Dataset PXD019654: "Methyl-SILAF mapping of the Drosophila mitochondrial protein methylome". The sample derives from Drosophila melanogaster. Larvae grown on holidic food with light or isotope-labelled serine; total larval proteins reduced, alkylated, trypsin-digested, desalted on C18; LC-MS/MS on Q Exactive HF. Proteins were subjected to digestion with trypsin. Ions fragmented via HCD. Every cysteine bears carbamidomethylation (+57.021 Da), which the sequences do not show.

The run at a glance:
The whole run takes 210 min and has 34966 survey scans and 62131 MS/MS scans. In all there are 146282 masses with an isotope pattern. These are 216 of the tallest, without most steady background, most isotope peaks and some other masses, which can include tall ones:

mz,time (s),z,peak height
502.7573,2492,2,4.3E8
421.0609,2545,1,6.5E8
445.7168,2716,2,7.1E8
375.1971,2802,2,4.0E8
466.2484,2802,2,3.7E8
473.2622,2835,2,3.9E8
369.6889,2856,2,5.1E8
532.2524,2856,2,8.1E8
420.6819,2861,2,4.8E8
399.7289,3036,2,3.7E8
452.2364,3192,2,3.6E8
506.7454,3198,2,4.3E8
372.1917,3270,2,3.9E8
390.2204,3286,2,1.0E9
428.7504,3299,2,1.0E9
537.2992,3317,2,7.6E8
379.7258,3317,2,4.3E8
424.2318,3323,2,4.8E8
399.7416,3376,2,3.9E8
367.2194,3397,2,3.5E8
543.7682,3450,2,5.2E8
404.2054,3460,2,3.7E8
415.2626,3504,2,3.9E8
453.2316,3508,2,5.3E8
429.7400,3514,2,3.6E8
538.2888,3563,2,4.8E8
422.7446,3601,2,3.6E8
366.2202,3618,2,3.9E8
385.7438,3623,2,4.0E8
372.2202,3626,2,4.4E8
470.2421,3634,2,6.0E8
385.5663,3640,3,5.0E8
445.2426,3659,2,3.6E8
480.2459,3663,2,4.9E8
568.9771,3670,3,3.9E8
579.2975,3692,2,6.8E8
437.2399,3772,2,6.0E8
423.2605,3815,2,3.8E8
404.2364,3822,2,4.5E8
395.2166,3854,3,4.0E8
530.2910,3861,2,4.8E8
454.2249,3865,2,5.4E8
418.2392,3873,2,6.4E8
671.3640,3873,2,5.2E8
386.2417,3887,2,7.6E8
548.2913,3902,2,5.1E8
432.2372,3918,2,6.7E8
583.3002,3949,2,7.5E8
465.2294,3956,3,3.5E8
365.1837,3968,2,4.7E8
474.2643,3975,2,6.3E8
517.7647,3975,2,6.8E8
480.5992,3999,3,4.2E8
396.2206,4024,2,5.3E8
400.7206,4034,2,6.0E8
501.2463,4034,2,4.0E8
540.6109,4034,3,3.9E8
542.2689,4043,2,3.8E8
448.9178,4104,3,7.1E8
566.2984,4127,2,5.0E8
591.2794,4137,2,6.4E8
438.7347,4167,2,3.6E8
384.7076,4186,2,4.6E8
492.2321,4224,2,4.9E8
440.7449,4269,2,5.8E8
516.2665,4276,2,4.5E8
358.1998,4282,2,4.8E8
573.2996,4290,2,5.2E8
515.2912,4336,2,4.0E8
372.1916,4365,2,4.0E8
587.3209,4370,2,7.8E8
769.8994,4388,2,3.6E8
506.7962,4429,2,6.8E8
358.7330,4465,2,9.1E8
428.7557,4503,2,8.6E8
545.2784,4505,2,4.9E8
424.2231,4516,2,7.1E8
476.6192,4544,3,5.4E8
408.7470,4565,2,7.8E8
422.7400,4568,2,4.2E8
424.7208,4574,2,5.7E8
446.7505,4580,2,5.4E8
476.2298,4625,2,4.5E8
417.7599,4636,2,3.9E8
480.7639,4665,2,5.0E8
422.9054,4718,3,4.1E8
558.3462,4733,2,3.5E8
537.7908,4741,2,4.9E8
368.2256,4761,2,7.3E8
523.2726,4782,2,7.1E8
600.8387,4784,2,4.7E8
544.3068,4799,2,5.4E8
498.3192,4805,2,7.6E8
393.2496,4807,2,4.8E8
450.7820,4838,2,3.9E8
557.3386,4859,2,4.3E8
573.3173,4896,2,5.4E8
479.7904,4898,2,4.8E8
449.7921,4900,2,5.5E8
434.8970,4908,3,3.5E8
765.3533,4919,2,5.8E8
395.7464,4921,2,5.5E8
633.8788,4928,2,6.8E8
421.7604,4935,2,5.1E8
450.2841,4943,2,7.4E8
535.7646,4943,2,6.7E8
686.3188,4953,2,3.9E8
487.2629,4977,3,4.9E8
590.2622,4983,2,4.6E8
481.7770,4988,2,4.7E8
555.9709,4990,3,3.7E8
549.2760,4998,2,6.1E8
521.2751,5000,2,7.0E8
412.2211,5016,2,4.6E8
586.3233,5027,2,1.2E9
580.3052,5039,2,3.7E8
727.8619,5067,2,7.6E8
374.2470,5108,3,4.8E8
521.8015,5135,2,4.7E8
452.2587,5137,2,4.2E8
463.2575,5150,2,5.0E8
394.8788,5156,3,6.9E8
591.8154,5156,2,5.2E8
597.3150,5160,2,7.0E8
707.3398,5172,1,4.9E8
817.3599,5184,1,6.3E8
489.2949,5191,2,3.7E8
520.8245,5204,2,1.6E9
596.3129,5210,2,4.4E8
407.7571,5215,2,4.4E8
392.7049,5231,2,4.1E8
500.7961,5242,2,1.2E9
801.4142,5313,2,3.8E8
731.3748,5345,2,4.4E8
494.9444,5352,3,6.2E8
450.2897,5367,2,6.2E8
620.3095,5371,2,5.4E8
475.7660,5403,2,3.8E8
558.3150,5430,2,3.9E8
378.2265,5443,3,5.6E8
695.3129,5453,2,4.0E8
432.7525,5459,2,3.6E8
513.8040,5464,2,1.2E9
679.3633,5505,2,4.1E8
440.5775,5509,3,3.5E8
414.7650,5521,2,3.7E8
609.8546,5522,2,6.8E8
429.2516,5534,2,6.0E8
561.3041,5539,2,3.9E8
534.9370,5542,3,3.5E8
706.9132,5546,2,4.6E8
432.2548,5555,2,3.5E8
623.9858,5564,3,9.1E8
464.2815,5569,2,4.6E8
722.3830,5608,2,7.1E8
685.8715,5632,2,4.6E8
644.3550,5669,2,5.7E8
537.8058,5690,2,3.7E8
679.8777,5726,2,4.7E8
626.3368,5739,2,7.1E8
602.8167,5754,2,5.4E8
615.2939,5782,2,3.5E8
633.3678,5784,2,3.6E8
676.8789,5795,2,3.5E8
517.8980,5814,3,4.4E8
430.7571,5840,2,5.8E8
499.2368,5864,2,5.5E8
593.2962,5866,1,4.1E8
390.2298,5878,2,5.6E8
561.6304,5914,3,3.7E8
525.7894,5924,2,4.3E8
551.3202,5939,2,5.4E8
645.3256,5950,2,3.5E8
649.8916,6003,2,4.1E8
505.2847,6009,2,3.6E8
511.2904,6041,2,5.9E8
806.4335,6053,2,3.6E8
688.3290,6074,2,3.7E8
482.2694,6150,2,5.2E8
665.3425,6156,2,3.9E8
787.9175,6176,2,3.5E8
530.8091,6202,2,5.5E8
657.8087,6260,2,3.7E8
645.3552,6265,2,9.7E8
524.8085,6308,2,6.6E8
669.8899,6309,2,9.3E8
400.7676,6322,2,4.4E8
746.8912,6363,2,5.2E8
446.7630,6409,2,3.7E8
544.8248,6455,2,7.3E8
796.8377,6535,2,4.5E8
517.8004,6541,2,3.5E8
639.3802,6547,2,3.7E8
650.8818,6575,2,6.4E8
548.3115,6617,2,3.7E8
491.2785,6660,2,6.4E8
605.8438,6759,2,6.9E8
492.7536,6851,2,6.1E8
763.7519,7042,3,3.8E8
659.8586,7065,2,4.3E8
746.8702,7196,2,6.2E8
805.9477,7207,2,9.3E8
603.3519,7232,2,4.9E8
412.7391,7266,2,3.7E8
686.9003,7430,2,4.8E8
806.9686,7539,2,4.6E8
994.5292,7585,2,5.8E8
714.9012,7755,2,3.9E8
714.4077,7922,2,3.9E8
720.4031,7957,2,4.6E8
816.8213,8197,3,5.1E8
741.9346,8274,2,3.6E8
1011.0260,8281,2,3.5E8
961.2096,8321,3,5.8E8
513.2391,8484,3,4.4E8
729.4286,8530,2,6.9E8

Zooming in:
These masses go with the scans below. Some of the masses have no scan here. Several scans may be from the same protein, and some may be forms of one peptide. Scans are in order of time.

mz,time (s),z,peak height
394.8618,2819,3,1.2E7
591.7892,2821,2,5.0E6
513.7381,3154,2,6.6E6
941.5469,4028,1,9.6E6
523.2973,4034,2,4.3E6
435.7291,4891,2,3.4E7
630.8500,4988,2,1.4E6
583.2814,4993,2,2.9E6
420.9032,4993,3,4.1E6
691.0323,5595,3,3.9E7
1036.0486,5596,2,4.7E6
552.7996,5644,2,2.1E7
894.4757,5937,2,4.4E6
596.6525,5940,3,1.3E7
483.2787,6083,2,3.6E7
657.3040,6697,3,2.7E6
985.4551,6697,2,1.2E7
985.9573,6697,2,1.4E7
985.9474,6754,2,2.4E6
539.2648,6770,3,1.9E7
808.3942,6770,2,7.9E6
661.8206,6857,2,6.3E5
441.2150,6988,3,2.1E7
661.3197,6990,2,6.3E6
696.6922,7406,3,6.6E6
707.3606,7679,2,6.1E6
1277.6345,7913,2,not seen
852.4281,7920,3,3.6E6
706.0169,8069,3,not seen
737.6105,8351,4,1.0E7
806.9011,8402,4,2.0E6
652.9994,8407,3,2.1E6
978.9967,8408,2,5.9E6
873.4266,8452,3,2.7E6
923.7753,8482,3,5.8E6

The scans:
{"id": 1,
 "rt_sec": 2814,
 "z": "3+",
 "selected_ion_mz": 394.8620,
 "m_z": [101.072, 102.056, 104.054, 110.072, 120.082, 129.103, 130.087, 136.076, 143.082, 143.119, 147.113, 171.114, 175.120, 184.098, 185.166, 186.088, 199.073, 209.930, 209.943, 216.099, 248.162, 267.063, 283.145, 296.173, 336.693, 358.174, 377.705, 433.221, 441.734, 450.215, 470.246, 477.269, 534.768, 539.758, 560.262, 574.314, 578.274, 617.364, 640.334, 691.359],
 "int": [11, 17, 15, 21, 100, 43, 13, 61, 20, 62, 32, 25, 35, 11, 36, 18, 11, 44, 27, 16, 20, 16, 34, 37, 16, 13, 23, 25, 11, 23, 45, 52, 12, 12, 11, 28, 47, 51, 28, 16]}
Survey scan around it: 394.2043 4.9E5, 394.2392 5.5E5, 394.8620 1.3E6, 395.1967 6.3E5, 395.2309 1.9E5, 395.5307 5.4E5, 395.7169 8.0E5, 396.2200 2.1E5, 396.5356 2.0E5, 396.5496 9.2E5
Proposed sequence: NEGQYPYRR
Confidence in the match: very high, 99%
Annotation:
- 101.072: Imm-Q
- 102.056: Imm-E
- 136.076: Imm-Y
- 175.120: y1
- 216.099: a2
- 296.173: y4(2+)
- 377.705: y5(2+)
- 433.221: y6-NH3(2+)
- 441.734: y6(2+)
- 470.246: y7(2+)
- 534.768: y8(2+)
- 574.314: y4-NH3

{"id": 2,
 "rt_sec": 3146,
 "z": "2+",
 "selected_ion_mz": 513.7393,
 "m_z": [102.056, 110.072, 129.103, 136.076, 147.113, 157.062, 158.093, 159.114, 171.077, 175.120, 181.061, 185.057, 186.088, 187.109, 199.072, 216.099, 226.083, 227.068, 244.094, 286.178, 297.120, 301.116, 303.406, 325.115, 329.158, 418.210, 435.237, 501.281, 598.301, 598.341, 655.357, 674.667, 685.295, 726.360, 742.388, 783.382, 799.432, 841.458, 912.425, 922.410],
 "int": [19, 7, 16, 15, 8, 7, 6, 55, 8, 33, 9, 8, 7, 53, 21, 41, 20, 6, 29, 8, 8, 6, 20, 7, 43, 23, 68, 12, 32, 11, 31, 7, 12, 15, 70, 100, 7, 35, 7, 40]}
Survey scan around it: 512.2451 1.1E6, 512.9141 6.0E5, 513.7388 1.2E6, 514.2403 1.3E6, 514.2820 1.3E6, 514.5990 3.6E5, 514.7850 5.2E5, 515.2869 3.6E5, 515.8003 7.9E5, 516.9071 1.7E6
Proposed sequence: NEGQYPYR
Confidence in the match: very high, 99%
Annotation:
- 102.056: Imm-E
- 136.076: Imm-Y
- 158.093: y1-NH3
- 175.120: y1
- 186.088: int(GQ)
- 216.099: a2
- 226.083: b2-H2O
- 227.068: b2-NH3
- 244.094: b2
- 301.116: b3
- 418.210: y3-NH3
- 435.237: y3
- 598.301: y4
- 726.360: y5
- 783.382: y6
- 912.425: y7

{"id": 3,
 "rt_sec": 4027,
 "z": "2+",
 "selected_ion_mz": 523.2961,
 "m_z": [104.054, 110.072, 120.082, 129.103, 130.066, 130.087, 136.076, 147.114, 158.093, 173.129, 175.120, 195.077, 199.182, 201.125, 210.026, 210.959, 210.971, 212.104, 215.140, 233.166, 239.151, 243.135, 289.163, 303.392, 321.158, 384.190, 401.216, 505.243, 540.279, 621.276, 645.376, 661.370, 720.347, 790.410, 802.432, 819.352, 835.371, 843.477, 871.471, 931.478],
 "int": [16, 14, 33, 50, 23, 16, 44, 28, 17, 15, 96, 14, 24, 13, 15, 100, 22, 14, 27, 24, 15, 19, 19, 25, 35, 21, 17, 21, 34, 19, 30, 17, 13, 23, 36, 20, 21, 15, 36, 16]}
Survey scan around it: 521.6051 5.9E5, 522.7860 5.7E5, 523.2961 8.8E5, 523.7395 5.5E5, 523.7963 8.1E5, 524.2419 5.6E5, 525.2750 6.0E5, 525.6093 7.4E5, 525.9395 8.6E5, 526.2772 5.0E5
Proposed sequence: VREFIPER
Confidence in the match: very high, 99%
Annotation:
- 120.082: Imm-F
- 158.093: y1-NH3
- 175.120: y1
- 239.151: b2-NH3
- 384.190: y3-NH3
- 401.216: y3
- 645.376: b5
- 661.370: y5
- 790.410: y6
- 843.477: a7
- 871.471: b7

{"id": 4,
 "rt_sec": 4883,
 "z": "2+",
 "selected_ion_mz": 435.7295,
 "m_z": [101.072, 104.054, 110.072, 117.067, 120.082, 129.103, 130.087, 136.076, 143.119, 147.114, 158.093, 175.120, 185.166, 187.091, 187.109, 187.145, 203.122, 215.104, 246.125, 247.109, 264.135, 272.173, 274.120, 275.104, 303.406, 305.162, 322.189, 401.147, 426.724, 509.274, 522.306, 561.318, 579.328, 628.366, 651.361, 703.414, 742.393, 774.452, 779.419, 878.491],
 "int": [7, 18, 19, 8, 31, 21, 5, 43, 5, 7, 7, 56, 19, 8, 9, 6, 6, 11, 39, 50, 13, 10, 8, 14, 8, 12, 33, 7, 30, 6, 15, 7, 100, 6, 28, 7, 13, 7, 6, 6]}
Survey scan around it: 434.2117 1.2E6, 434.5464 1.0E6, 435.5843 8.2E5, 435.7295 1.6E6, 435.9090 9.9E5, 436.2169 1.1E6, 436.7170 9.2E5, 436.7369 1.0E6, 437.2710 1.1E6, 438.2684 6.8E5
Proposed sequence: QYGSIFR
Confidence in the match: high, 95%
Annotation:
- 101.072: a1
- 120.082: Imm-F
- 136.076: Imm-Y
- 158.093: y1-NH3
- 175.120: y1
- 264.135: a2
- 274.120: b2-H2O
- 275.104: b2-NH3
- 305.162: y2-NH3
- 322.189: y2
- 426.724: prec-H2O(2+)
- 522.306: y4
- 561.318: y5-H2O
- 579.328: y5
- 742.393: y6

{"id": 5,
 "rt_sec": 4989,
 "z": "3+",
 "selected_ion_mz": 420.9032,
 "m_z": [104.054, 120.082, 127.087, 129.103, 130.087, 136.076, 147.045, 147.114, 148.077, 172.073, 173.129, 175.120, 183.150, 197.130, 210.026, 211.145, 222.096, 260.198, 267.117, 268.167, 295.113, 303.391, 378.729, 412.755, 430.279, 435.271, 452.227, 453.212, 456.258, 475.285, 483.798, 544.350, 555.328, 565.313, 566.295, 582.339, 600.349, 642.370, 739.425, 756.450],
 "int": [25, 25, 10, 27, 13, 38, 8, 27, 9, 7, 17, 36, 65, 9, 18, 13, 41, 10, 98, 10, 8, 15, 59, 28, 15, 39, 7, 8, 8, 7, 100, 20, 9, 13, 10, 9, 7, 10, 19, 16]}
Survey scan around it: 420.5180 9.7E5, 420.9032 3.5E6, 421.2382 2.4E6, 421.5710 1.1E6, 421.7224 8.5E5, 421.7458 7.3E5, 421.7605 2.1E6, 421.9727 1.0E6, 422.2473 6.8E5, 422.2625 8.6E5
Proposed sequence: MYPIGPGTLRR
Confidence in the match: high, 90%
Annotation:
- 104.054: Imm-M
- 136.076: Imm-Y
- 175.120: y1
- 183.150: int(PI-CO)
- 211.145: int(PI)
- 267.117: a2
- 268.167: int(PIG)
- 295.113: b2
- 378.729: y7(2+)
- 435.271: y8(2+)
- 475.285: y9-NH3(2+)
- 483.798: y9(2+)
- 739.425: y7-NH3
- 756.450: y7

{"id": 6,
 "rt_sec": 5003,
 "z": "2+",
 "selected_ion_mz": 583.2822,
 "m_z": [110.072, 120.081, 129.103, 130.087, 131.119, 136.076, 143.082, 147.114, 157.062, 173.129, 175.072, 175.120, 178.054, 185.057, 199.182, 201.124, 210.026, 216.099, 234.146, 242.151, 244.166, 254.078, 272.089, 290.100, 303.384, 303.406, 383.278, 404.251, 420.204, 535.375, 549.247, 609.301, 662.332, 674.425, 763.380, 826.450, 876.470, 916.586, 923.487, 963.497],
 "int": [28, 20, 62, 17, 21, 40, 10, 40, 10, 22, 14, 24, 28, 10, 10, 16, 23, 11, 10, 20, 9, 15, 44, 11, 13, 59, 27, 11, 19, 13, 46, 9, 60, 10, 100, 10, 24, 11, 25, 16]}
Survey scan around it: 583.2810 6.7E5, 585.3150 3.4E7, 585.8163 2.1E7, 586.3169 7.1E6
Proposed sequence: DSSLTIENMR
Confidence in the match: very high, 99%
Annotation:
- 175.072: a2
- 175.120: y1
- 185.057: b2-H2O
- 272.089: b3-H2O
- 290.100: b3
- 420.204: y3
- 549.247: y4
- 662.332: y5
- 763.380: y6
- 876.470: y7
- 963.497: y8

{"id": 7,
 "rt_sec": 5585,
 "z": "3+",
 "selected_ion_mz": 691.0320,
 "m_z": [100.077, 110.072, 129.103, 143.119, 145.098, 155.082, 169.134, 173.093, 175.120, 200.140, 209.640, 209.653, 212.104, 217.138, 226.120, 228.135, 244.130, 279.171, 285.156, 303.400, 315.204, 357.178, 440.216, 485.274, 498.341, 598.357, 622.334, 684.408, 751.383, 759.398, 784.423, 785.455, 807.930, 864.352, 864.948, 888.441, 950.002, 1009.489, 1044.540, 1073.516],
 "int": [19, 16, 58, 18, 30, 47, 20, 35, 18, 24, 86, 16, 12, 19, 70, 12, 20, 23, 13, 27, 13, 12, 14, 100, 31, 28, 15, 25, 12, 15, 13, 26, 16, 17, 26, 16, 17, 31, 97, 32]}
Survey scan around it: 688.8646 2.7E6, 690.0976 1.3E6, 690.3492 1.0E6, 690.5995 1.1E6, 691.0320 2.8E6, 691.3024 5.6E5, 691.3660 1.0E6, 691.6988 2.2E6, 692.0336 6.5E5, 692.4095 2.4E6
Proposed sequence: ATAVNLEEAKPYADIPGPSK
Confidence in the match: very high, 99%
Annotation:
- 129.103: y1-H2O
- 145.098: a2
- 155.082: b2-H2O
- 173.093: b2
- 200.140: int(AK)
- 226.120: b3-H2O
- 228.135: int(NL)
- 244.130: b3
- 285.156: int(AVN)
- 357.178: int(NLE)
- 440.216: b5-NH3
- 485.274: y5
- 598.357: y6
- 751.383: y14(2+)
- 784.423: y8
- 807.930: y15(2+)
- 864.948: y16(2+)
- 950.002: y18(2+)
- 1044.540: y10

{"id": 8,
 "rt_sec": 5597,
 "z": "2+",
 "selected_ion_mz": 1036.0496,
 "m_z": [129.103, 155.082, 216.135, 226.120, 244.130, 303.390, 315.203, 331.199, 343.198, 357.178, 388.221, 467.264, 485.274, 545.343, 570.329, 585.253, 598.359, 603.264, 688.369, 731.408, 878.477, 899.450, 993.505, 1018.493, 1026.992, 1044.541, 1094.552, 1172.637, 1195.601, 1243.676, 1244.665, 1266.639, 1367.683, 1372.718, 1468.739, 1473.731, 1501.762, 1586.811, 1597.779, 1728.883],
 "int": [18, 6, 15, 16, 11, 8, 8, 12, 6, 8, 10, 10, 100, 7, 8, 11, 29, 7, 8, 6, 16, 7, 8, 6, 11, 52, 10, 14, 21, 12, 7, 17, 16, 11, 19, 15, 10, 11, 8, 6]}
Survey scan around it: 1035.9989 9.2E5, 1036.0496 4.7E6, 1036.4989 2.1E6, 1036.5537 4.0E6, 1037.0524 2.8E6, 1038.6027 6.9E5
The same neutral mass as scan 7, at another charge and at about the same time. The peaks in common include scan 7's b3, y5, y6 and y10.
Proposed sequence: ATAVNLEEAKPYADIPGPSK
Confidence in the match: high, 90%
Annotation:
- 129.103: y1-H2O
- 155.082: b2-H2O
- 216.135: a3
- 226.120: b3-H2O
- 244.130: b3
- 315.203: a4
- 331.199: y3
- 343.198: b4
- 357.178: int(NLE)
- 388.221: y4
- 467.264: y5-H2O
- 485.274: y5
- 570.329: b6
- 598.359: y6
- 899.450: b9
- 1044.541: y10
- 1172.637: y11
- 1243.676: y12
- 1372.718: y13
- 1473.731: b14
- 1501.762: y14
- 1586.811: b15
- 1728.883: y16

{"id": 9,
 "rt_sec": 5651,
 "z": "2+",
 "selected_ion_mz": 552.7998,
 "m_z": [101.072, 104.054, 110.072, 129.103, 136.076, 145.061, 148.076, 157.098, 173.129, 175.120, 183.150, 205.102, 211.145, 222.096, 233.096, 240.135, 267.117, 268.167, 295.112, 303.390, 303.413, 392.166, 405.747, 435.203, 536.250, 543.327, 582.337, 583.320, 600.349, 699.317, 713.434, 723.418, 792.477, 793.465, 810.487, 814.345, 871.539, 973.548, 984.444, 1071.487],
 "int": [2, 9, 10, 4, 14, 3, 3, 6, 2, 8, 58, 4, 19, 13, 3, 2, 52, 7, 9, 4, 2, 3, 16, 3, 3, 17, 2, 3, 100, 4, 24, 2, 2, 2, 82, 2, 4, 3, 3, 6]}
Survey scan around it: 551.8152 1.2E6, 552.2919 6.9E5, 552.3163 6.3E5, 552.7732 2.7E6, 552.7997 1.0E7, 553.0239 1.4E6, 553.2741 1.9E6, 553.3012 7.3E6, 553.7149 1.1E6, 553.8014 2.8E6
Against scan 5, the neutral mass is about 156.10 Da lighter. Recurring here: that scan's b2 and y1. Shifted by that mass, divided by the ion's charge: scan 5's y7 to 600.349 (y6 here), y9(2+) to 405.747 (y8(2+) here).
Proposed sequence: MYPIGPGTLR
Confidence in the match: very high, 99%
Annotation:
- 104.054: Imm-M
- 136.076: Imm-Y
- 175.120: y1
- 183.150: int(PI-CO)
- 211.145: int(PI)
- 267.117: a2
- 268.167: int(PIG)
- 295.112: b2
- 392.166: b3
- 405.747: y8(2+)
- 543.327: y5
- 582.337: y6-H2O
- 583.320: y6-NH3
- 600.349: y6
- 713.434: y7
- 792.477: y8-H2O
- 793.465: y8-NH3
- 810.487: y8
- 973.548: y9

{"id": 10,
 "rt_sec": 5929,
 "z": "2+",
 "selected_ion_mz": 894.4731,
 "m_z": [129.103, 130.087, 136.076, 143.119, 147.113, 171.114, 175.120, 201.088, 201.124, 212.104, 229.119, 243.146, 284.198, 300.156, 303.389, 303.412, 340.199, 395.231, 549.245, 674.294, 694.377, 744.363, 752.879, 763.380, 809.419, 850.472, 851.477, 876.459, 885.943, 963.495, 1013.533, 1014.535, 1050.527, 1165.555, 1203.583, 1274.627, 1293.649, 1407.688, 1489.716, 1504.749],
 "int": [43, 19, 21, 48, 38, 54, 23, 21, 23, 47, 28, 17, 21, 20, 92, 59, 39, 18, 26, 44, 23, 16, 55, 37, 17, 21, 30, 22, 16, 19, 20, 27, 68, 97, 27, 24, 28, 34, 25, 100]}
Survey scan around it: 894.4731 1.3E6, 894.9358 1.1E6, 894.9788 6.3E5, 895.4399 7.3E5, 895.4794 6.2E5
Relative to scan 6, this peptide measures about 622.38 Da heavier. Recurring here: scan 6's y1, y4, y6, y7 and y8.
Proposed sequence: GILPNKDSSLTIENMR
Confidence in the match: very high, 99%
Annotation:
- 143.119: a2
- 171.114: b2
- 175.120: y1
- 201.124: int(SL)
- 212.104: int(PN)
- 243.146: int(NK)
- 284.198: b3
- 340.199: int(PNK)
- 549.245: y4
- 744.363: y13-NH3(2+)
- 752.879: y13(2+)
- 763.380: y6
- 809.419: y14(2+)
- 876.459: y7
- 963.495: y8
- 1050.527: y9
- 1165.555: y10
- 1293.649: y11
- 1407.688: y12
- 1504.749: y13
Further peaks fit a co-eluting peptide: VEAGCQQYGVGLETFK (2+), giving y1 147.113, b2 229.119, b3 300.156, y3 395.231, y6 694.377, y8 850.472, y9 1013.533

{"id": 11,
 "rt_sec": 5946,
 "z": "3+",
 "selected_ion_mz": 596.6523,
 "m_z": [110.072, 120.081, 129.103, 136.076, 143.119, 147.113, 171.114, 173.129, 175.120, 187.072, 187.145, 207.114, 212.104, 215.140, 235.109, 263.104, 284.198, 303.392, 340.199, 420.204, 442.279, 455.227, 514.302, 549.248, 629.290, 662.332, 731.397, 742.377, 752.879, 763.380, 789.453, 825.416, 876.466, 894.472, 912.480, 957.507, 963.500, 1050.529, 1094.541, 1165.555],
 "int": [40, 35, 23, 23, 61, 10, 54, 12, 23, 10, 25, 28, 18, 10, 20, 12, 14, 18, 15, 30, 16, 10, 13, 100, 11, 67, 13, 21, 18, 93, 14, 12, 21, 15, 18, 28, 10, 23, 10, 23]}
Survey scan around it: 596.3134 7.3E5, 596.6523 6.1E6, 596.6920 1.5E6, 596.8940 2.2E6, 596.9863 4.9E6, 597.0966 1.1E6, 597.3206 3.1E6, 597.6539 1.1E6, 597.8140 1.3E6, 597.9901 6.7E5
Same neutral mass as scan 10, in a different charge state and at about the same time. Recurring here: that scan's y1, y4, y6, y7, y8, y9, y10 and y13(2+).
Proposed sequence: GILPNKDSSLTIENMR
Confidence in the match: very high, 99%
Annotation:
- 143.119: a2
- 171.114: b2
- 175.120: y1
- 187.145: int(LT-CO)
- 212.104: int(PN)
- 215.140: int(LT)
- 284.198: b3
- 340.199: int(PNK)
- 420.204: y3
- 455.227: int(PNKD)
- 549.248: y4
- 629.290: int(PNKDSS)
- 662.332: y5
- 752.879: y13(2+)
- 763.380: y6
- 876.466: y7
- 894.472: b9-H2O
- 912.480: b9
- 963.500: y8
- 1050.529: y9
- 1165.555: y10

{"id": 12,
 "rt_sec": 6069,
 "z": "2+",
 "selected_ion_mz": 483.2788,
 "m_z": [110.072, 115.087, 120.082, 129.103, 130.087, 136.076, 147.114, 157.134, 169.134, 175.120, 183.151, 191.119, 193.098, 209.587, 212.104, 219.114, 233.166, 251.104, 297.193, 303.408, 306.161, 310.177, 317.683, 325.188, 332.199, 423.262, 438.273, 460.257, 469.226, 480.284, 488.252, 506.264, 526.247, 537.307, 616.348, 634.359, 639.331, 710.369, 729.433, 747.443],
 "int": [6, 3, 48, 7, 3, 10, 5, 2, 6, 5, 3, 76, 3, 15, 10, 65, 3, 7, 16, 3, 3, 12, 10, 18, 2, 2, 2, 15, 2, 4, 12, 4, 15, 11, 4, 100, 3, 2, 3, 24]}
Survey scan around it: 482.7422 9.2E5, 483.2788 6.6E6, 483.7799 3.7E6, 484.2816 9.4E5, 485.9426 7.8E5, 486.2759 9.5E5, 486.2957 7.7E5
Proposed sequence: AFLPGGLYK
Confidence in the match: very high, 99%
Annotation:
- 120.082: Imm-F
- 129.103: y1-H2O
- 130.087: y1-NH3
- 136.076: Imm-Y
- 147.114: y1
- 191.119: a2
- 212.104: int(PGG)
- 219.114: b2
- 310.177: y2
- 317.683: y6(2+)
- 325.188: int(LPGG)
- 332.199: b3
- 423.262: y3
- 480.284: y4
- 488.252: int(PGGLY)
- 537.307: y5
- 634.359: y6
- 747.443: y7
Further peaks fit a co-eluting peptide: DYLHYSKDPVAIGYMR (4+), giving y1 175.120, y2 306.161, y3 469.226, y4 526.247, y5 639.331, y6 710.369

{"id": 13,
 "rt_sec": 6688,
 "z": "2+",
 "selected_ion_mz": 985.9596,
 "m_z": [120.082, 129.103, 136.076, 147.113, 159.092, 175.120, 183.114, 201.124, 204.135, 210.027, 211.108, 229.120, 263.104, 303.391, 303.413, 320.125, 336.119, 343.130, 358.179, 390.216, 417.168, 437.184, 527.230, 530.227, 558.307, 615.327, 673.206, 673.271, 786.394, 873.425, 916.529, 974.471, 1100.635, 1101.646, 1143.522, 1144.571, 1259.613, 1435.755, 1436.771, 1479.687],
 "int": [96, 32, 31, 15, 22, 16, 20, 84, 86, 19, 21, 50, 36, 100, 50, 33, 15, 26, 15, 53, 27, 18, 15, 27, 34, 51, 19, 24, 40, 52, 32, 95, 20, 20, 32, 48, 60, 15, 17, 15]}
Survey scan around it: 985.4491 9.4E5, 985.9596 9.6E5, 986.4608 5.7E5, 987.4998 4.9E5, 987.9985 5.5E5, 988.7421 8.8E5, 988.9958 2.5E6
Proposed sequence: EVFDGYDGLTSGNGPAWGK picked at isotope +1
Confidence in the match: very high, 99%
Annotation:
- 120.082: Imm-F
- 129.103: y1-H2O
- 136.076: Imm-Y
- 147.113: y1
- 159.092: Imm-W
- 201.124: a2
- 204.135: y2
- 211.108: b2-H2O
- 229.120: b2
- 263.104: int(FD)
- 320.125: int(FDG)
- 336.119: int(DGY)
- 358.179: b3-H2O
- 390.216: y3
- 530.227: b5-H2O
- 558.307: y5
- 615.327: y6
- 786.394: y8
- 873.425: y9
- 974.471: y10
- 1144.571: y12
- 1259.613: y13
- 1479.687: y15

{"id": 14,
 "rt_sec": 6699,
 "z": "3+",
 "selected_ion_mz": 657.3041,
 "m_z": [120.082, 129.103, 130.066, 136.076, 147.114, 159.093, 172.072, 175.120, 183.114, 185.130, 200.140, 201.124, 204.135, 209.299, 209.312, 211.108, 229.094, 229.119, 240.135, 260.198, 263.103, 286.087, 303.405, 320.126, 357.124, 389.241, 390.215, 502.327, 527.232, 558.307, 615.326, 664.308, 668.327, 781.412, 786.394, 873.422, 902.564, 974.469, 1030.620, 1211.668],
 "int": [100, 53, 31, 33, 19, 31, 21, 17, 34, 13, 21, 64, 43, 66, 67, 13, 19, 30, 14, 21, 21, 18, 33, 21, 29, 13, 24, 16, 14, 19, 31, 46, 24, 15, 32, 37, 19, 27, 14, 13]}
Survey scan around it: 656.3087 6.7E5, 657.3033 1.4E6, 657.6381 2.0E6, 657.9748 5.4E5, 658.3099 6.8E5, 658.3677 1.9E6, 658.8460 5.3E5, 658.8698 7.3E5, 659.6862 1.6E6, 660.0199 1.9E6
Proposed sequence: EVFDGYDGLTSGNGPAWGK
Confidence in the match: very high, 99%
Annotation:
- 120.082: Imm-F
- 129.103: y1-H2O
- 136.076: Imm-Y
- 147.114: y1
- 159.093: Imm-W
- 172.072: int(GN)
- 201.124: a2
- 204.135: y2
- 211.108: b2-H2O
- 229.094: int(GNG)
- 229.119: b2
- 263.103: int(FD)
- 320.126: int(FDG)
- 390.215: y3
- 558.307: y5
- 615.326: y6
- 786.394: y8
- 873.422: y9
- 974.469: y10

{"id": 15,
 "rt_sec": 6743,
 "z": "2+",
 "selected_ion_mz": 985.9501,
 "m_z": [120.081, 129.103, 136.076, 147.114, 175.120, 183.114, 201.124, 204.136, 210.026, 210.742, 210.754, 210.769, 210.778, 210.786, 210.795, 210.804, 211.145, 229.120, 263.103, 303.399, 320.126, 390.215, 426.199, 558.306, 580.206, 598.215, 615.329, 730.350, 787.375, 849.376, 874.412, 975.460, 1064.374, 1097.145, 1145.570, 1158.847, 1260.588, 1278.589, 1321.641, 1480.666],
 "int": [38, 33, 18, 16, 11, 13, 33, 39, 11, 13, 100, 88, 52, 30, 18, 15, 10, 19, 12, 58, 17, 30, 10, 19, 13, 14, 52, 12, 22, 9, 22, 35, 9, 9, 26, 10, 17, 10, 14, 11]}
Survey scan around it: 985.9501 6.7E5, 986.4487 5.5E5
Relative to scan 14, the neutral mass is about 1.00 Da heavier. Recurring here: that scan's b2, y1, y2, y3, y5 and y6. Moved by the same mass: that scan's y8 to 787.375, y9 to 874.412, y10 to 975.460.
Proposed sequence: EVFDGYDGLTSGN[Deamidated]GPAWGK
Confidence in the match: very high, 99%
Annotation:
- 120.081: Imm-F
- 129.103: y1-H2O
- 136.076: Imm-Y
- 147.114: y1
- 201.124: a2
- 204.136: y2
- 229.120: b2
- 263.103: int(FD)
- 320.126: int(FDG)
- 390.215: y3
- 558.306: y5
- 615.329: y6
- 730.350: y7
- 787.375: y8
- 874.412: y9
- 975.460: y10
- 1145.570: y12
- 1260.588: y13
- 1480.666: y15

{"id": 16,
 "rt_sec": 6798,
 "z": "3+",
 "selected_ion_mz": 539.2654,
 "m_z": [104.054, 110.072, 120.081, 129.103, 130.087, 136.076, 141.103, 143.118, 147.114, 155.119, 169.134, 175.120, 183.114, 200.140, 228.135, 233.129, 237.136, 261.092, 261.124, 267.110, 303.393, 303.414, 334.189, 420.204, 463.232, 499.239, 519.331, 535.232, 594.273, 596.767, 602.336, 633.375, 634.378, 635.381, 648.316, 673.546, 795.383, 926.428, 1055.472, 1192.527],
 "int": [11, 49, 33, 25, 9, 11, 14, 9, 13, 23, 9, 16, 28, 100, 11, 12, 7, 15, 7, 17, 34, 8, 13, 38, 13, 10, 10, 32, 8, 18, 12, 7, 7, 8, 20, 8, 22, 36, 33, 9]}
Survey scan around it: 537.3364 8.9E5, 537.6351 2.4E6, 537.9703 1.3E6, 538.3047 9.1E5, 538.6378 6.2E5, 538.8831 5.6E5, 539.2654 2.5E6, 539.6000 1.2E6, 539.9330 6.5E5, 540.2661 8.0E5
Proposed sequence: NLPVHEMFLDMNR
Confidence in the match: very high, 99%
Annotation:
- 104.054: Imm-M
- 110.072: Imm-H
- 120.081: Imm-F
- 175.120: y1
- 200.140: a2
- 228.135: b2
- 237.136: int(VH)
- 261.092: int(EM)
- 267.110: int(HE)
- 334.189: int(PVH)
- 420.204: y3
- 463.232: int(PVHE)
- 535.232: y4
- 594.273: int(PVHEM)
- 596.767: y9(2+)
- 648.316: y5
- 795.383: y6
- 926.428: y7
- 1055.472: y8
- 1192.527: y9

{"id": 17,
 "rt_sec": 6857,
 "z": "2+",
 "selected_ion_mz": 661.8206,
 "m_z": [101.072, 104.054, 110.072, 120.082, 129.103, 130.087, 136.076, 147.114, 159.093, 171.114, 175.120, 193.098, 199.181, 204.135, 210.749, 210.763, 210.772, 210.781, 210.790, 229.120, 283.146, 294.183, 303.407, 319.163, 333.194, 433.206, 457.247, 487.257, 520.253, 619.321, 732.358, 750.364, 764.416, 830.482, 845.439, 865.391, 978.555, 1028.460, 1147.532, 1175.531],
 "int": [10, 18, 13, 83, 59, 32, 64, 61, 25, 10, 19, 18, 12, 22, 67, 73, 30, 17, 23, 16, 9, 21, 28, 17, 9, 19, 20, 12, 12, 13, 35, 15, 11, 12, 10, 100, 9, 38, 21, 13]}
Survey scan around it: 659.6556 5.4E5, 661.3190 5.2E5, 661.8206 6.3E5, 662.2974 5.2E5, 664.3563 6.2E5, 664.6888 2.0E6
Proposed sequence: RSFEVMDYFK picked at isotope +1
Confidence in the match: very high, 99%
Annotation:
- 104.054: Imm-M
- 120.082: Imm-F
- 129.103: y1-H2O
- 130.087: y1-NH3
- 136.076: Imm-Y
- 147.114: y1
- 229.120: int(EV)
- 294.183: y2
- 457.247: y3
- 520.253: b4
- 619.321: b5
- 732.358: b6-H2O
- 750.364: b6
- 865.391: b7
- 1028.460: b8
- 1147.532: a9
- 1175.531: b9

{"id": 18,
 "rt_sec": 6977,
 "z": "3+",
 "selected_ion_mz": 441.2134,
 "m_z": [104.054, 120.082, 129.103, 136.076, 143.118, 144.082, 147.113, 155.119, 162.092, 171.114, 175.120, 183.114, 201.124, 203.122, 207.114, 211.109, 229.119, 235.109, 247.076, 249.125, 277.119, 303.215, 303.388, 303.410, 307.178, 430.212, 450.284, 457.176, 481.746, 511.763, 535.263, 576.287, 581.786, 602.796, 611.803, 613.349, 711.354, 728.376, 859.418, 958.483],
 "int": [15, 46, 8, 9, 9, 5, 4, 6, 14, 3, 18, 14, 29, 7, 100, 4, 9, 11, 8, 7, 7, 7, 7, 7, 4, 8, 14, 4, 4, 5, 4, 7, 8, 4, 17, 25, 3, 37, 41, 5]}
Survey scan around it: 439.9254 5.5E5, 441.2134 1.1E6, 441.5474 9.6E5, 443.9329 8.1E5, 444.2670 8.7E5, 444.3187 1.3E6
Proposed sequence: SFEVMDYFKR
Confidence in the match: very high, 99%
Annotation:
- 104.054: Imm-M
- 120.082: Imm-F
- 136.076: Imm-Y
- 175.120: y1
- 201.124: int(EV-CO)
- 207.114: a2
- 211.109: int(EV-H2O)
- 229.119: int(EV)
- 235.109: b2
- 247.076: int(MD)
- 249.125: int(FE-CO)
- 277.119: int(FE)
- 303.215: y2
- 307.178: y4(2+)
- 430.212: y6(2+)
- 450.284: y3
- 535.263: y8-H2O(2+)
- 613.349: y4
- 711.354: y5-NH3
- 728.376: y5
- 859.418: y6
- 958.483: y7

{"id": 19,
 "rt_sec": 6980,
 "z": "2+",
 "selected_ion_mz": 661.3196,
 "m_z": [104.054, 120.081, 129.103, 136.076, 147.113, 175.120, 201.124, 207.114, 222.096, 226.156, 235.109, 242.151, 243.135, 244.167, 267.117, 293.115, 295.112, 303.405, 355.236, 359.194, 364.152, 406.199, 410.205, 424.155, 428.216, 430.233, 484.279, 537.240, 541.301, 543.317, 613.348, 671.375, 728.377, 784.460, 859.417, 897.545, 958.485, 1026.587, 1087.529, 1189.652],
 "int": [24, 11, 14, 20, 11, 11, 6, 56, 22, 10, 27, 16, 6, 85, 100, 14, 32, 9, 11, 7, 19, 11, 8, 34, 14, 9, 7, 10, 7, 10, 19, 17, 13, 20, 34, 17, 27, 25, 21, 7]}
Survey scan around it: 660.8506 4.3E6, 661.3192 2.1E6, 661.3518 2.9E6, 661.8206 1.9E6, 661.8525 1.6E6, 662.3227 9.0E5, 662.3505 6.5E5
Same neutral mass as scan 18, at another charge and at about the same time. The peaks in common include scan 18's b2, y1, y4, y5, y6 and y7.
Proposed sequence: SFEVMDYFKR
Confidence in the match: very high, 99%
Annotation:
- 104.054: Imm-M
- 120.081: Imm-F
- 136.076: Imm-Y
- 175.120: y1
- 207.114: a2
- 235.109: b2
- 364.152: b3
- 613.348: y4
- 728.377: y5
- 859.417: y6
- 958.485: y7
- 1087.529: y8
Further peaks fit a co-eluting peptide: MYELIQIADPK (2+), giving y1 147.113, y2 244.167, b2 295.112, y3 359.194, b3 424.155, y4 430.233, b4 537.240, y5 543.317, y6 671.375, y7 784.460, y8 897.545, y9 1026.587, y10 1189.652

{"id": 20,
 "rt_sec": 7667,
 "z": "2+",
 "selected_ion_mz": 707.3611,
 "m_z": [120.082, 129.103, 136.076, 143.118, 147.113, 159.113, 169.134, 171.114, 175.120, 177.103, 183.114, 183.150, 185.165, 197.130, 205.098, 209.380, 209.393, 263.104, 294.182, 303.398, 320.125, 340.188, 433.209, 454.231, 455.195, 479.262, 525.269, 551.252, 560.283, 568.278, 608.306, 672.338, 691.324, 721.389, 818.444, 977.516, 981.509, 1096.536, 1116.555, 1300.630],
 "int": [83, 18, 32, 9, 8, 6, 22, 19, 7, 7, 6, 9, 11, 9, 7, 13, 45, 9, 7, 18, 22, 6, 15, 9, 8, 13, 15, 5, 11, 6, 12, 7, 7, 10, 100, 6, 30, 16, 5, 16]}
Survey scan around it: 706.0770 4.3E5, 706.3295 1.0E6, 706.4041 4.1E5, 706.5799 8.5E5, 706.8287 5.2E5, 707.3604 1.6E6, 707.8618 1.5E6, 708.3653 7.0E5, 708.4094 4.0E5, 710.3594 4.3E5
Proposed sequence: IGFDYPIENAFK
Confidence in the match: very high, 99%
Annotation:
- 120.082: Imm-F
- 129.103: y1-H2O
- 136.076: Imm-Y
- 143.118: a2
- 147.113: y1
- 171.114: b2
- 177.103: int(GF-CO)
- 205.098: int(GF)
- 263.104: int(FD)
- 294.182: y2
- 320.125: int(GFD)
- 340.188: int(PIE)
- 433.209: b4
- 454.231: int(PIEN)
- 479.262: y4
- 525.269: int(PIENA)
- 608.306: y5
- 672.338: int(PIENAF)
- 721.389: y6
- 818.444: y7
- 981.509: y8
- 1096.536: y9
- 1300.630: y11

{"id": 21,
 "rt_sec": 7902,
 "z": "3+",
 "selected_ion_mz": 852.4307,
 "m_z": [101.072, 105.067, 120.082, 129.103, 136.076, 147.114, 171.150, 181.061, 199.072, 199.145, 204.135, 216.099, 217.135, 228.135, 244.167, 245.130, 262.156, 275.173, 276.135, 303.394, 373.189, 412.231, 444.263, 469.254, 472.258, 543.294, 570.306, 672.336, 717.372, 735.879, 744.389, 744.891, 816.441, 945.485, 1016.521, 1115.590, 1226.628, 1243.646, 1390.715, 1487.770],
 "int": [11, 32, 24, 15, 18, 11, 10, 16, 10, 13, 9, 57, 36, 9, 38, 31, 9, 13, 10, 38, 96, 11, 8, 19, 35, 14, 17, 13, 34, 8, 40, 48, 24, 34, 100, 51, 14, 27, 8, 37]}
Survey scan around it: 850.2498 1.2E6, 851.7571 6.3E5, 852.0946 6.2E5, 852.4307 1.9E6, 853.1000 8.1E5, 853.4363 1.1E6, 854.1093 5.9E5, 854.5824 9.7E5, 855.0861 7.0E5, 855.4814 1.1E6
Proposed sequence: no peptide assigned

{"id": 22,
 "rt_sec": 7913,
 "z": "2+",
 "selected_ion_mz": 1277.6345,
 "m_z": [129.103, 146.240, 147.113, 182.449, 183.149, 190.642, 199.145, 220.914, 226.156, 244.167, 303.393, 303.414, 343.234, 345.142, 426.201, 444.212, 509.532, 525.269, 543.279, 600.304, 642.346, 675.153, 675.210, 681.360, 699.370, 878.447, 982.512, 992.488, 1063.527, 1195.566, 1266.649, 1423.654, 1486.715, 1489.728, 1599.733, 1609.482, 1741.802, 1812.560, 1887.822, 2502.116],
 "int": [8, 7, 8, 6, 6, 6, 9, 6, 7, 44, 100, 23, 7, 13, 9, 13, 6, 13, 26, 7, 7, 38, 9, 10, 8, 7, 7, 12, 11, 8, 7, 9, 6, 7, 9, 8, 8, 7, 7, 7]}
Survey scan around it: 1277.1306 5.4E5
Proposed sequence: VVAGTDVGIAANYQMANMEQFVPK picked at isotope +1
Confidence in the match: very high, 99%
Annotation:
- 129.103: y1-H2O
- 147.113: y1
- 199.145: b2
- 226.156: y2-H2O
- 244.167: y2
- 343.234: y3
- 345.142: int(AGTD)
- 525.269: b6-H2O
- 543.279: b6
- 642.346: b7
- 681.360: b8-H2O
- 699.370: b8
- 878.447: y7
- 992.488: y8
- 1063.527: y9
- 1599.733: y13
- 1741.802: y15

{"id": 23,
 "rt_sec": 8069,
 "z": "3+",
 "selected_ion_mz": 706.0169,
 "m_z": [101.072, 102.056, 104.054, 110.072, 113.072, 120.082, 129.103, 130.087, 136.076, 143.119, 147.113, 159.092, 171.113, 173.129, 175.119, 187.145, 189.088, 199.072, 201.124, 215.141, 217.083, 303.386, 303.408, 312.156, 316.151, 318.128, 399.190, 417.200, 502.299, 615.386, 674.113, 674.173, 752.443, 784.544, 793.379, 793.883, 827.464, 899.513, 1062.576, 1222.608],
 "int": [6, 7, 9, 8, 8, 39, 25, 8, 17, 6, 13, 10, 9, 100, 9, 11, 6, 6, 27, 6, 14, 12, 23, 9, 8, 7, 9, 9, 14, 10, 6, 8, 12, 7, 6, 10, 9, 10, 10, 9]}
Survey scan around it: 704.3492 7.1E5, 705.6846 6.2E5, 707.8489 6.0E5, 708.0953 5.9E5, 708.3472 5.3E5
Proposed sequence: SLDTITDFCYFHIGNALK picked at isotope +1
Confidence in the match: very high, 99%
Annotation:
- 110.072: Imm-H
- 120.082: Imm-F
- 129.103: y1-H2O
- 130.087: y1-NH3
- 136.076: Imm-Y
- 143.119: int(IG-CO)
- 147.113: y1
- 171.113: int(IG)
- 173.129: a2
- 187.145: int(TI-CO)
- 189.088: int(DT-CO)
- 199.072: int(DT-H2O)
- 201.124: b2
- 215.141: int(TI)
- 217.083: int(DT)
- 316.151: b3
- 399.190: b4-H2O
- 417.200: b4
- 502.299: y5
- 615.386: y6
- 752.443: y7
- 793.379: y13(2+)
- 793.883: y13(2+) M+1
- 899.513: y8
- 1062.576: y9
- 1222.608: y10

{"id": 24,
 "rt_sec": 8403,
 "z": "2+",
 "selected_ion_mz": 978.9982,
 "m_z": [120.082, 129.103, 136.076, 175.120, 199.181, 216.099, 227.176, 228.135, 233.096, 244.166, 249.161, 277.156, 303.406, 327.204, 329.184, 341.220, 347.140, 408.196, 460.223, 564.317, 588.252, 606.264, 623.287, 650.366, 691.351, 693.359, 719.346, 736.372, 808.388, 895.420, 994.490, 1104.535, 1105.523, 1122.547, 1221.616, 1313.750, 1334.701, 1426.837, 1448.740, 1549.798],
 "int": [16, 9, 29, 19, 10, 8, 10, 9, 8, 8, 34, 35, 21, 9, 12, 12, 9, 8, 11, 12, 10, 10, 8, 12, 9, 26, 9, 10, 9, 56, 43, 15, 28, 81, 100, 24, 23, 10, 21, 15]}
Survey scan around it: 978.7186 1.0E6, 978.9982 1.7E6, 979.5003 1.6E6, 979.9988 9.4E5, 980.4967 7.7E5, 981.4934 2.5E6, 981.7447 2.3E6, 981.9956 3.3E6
Proposed sequence: LYMTNLVQVSDEFLER
Confidence in the match: very high, 99%
Annotation:
- 120.082: Imm-F
- 136.076: Imm-Y
- 175.120: y1
- 216.099: int(TN)
- 228.135: int(NL)
- 233.096: int(MT)
- 249.161: a2
- 277.156: b2
- 327.204: int(NLV)
- 329.184: int(TNL)
- 341.220: int(LVQ)
- 347.140: int(MTN)
- 408.196: b3
- 460.223: int(MTNL)
- 564.317: y4
- 606.264: b5-NH3
- 623.287: b5
- 693.359: y5
- 719.346: b6-NH3
- 736.372: b6
- 808.388: y6
- 895.420: y7
- 994.490: y8
- 1104.535: y9-H2O
- 1105.523: y9-NH3
- 1122.547: y9
- 1221.616: y10
- 1334.701: y11
- 1448.740: y12
- 1549.798: y13

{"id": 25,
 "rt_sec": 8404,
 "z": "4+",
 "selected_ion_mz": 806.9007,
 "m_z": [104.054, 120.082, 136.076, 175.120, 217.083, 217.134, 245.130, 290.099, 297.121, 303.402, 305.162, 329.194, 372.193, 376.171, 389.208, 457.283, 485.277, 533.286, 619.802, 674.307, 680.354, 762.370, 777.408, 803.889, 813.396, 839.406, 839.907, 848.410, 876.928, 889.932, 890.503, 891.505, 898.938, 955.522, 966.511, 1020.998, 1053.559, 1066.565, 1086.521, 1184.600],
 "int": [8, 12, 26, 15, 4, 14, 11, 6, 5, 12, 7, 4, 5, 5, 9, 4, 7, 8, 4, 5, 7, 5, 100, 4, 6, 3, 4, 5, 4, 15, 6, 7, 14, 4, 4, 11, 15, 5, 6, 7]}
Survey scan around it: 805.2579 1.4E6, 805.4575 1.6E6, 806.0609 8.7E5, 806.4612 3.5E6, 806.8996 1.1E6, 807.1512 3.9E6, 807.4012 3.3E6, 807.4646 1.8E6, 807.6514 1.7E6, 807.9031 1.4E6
Proposed sequence: WLRDESNSHLVGETATPFMYLPFGFGPR
Confidence in the match: high, 90%
Annotation:
- 104.054: Imm-M
- 120.082: Imm-F
- 136.076: Imm-Y
- 175.120: y1
- 217.083: int(ES)
- 217.134: int(PF-CO)
- 245.130: int(PF)
- 329.194: y3
- 376.171: int(PFM)
- 389.208: y7(2+)
- 533.286: y5
- 619.802: b10(2+)
- 680.354: y6
- 762.370: b13(2+)
- 777.408: y7
- 803.889: b14-H2O(2+)
- 839.406: b15-H2O(2+)
- 839.907: b15-NH3(2+)
- 848.410: b15(2+)
- 889.932: b16-H2O(2+)
- 898.938: b16(2+)
- 1020.998: b18(2+)
- 1053.559: y9
- 1086.521: b19(2+)
- 1184.600: y10

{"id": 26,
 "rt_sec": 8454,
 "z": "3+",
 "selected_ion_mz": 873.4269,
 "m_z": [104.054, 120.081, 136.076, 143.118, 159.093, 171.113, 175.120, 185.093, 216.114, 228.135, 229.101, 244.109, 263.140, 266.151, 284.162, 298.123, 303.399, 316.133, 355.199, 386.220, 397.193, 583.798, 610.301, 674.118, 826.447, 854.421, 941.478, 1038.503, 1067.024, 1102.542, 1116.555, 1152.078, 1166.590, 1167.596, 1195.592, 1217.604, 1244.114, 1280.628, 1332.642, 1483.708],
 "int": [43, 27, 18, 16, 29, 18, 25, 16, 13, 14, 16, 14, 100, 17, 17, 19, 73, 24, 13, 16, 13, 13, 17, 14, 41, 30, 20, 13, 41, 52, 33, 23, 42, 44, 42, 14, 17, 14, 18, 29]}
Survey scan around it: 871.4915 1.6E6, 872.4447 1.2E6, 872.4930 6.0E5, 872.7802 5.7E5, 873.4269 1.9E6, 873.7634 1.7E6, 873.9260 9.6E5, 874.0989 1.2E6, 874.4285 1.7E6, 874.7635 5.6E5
Proposed sequence: MPSVAGTDLVLTMNPQDYEVIFR and a sodium ion in place of a proton (+21.982 Da), position not fixed by the fragments
Confidence in the match: high, 90%
Annotation:
- 104.054: Imm-M
- 120.081: Imm-F
- 136.076: Imm-Y
- 143.118: int(VA-CO)
- 171.113: int(VA)
- 175.120: y1
- 185.093: int(PS)
- 228.135: int(VAG)
- 229.101: b2
- 266.151: int(PSV-H2O)
- 284.162: int(PSV)
- 298.123: b3-H2O
- 316.133: b3
- 355.199: int(PSVA)
- 397.193: b4-H2O
- 583.798: y9(2+)
- 826.447: y6
- 854.421: y14-NH3(2+)
- 941.478: y7
- 1038.503: y17(2+)
- 1067.024: y18(2+)
- 1102.542: y19(2+)
- 1152.078: y20(2+)
- 1166.590: y9
- 1167.596: y9 M+1
- 1195.592: y21(2+)
- 1244.114: y22(2+)
- 1280.628: y10

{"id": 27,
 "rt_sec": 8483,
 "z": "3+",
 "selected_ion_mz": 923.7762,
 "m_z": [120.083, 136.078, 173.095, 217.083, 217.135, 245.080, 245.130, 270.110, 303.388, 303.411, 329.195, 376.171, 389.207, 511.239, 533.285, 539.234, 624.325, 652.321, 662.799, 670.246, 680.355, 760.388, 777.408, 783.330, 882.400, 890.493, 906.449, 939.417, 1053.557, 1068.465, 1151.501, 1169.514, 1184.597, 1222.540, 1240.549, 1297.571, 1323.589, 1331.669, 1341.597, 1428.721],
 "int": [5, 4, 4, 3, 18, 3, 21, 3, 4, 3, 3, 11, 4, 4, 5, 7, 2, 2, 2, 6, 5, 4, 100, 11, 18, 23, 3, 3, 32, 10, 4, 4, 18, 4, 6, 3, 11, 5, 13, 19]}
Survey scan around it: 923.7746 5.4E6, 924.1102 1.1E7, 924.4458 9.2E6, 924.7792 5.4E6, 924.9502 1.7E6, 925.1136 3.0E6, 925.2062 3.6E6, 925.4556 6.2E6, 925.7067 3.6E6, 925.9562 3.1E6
Relative to scan 25, the neutral mass is about 455.27 Da lighter. Shared peaks include that scan's y3, y5, y6, y7, y7(2+), y9 and y10.
Proposed sequence: DESNSHLVGETATPFMYLPFGFGPR
Confidence in the match: very high, 99%
Annotation:
- 120.083: Imm-F
- 136.078: Imm-Y
- 173.095: int(TA)
- 217.083: a2
- 217.135: int(PF-CO)
- 245.080: b2
- 245.130: int(PF)
- 329.195: y3
- 376.171: int(PFM)
- 389.207: y7(2+)
- 533.285: y5
- 539.234: int(PFMY)
- 652.321: int(PFMYL)
- 670.246: b6
- 680.355: y6
- 760.388: y7-NH3
- 777.408: y7
- 783.330: b7
- 882.400: b8
- 890.493: y8
- 939.417: b9
- 1053.557: y9
- 1068.465: b10
- 1151.501: b11-H2O
- 1169.514: b11
- 1184.597: y10
- 1222.540: b12-H2O
- 1240.549: b12
- 1323.589: b13-H2O
- 1331.669: y11
- 1341.597: b13
- 1428.721: y12

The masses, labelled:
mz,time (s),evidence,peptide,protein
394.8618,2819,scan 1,NEGQYPYRR,Cyp12e1
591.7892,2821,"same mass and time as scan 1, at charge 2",NEGQYPYRR,Cyp12e1
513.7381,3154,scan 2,NEGQYPYR,Cyp12e1
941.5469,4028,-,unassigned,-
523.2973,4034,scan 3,VREFIPER,Cyp12e1
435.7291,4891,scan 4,QYGSIFR,Cyp12e1
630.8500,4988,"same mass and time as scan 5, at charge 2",MYPIGPGTLRR,Cyp12e1
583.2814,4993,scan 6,DSSLTIENMR,Cyp12e1
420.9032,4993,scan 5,MYPIGPGTLRR,Cyp12e1
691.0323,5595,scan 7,ATAVNLEEAKPYADIPGPSK,Cyp12e1
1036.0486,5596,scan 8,ATAVNLEEAKPYADIPGPSK,Cyp12e1
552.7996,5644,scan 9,MYPIGPGTLR,Cyp12e1
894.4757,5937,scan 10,GILPNKDSSLTIENMR,Cyp12e1
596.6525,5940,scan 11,GILPNKDSSLTIENMR,Cyp12e1
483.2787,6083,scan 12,AFLPGGLYK,Cyp12e1
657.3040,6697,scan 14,EVFDGYDGLTSGNGPAWGK,Cyp12e1
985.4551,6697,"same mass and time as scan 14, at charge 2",EVFDGYDGLTSGNGPAWGK,Cyp12e1
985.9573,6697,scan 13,EVFDGYDGLTSGNGPAWGK picked at isotope +1,Cyp12e1
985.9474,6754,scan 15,EVFDGYDGLTSGN[Deamidated]GPAWGK,Cyp12e1
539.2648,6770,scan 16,NLPVHEMFLDMNR,Cyp12e1
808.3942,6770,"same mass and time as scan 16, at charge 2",NLPVHEMFLDMNR,Cyp12e1
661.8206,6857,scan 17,RSFEVMDYFK picked at isotope +1,Cyp12e1
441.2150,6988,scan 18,SFEVMDYFKR,Cyp12e1
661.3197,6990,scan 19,SFEVMDYFKR,Cyp12e1
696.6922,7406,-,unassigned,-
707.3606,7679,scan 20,IGFDYPIENAFK,Cyp12e1
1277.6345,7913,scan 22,VVAGTDVGIAANYQMANMEQFVPK picked at isotope +1,Cyp12e1
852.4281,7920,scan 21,unassigned,-
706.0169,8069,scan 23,SLDTITDFCYFHIGNALK picked at isotope +1,Cyp12e1
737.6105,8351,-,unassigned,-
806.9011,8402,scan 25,WLRDESNSHLVGETATPFMYLPFGFGPR,Cyp12e1
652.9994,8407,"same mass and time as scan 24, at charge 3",LYMTNLVQVSDEFLER,Cyp12e1
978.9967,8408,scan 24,LYMTNLVQVSDEFLER,Cyp12e1
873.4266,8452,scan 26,MPSVAGTDLVLTMNPQDYEVIFR with a sodium ion in place of a proton (+21.982 Da); the site is not settled,Cyp12e1
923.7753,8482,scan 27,DESNSHLVGETATPFMYLPFGFGPR,Cyp12e1

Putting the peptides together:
- Scans 1, 2, 3, 4, 5, 6, 7, 8, 9, 10, 11, 12, 13, 14, 15, 16, 17, 18, 19, 20, 22, 23, 24, 25, 26 and 27: 21 peptides of Probable cytochrome P450 12e1, mitochondrial (Cyp12e1, Q9VGZ0). These scans cover residues 27-46, 52-122, 127-145, 162-177, 264-281, 355-370, 385-395, 407-466 and 491-502 of its 522 residues.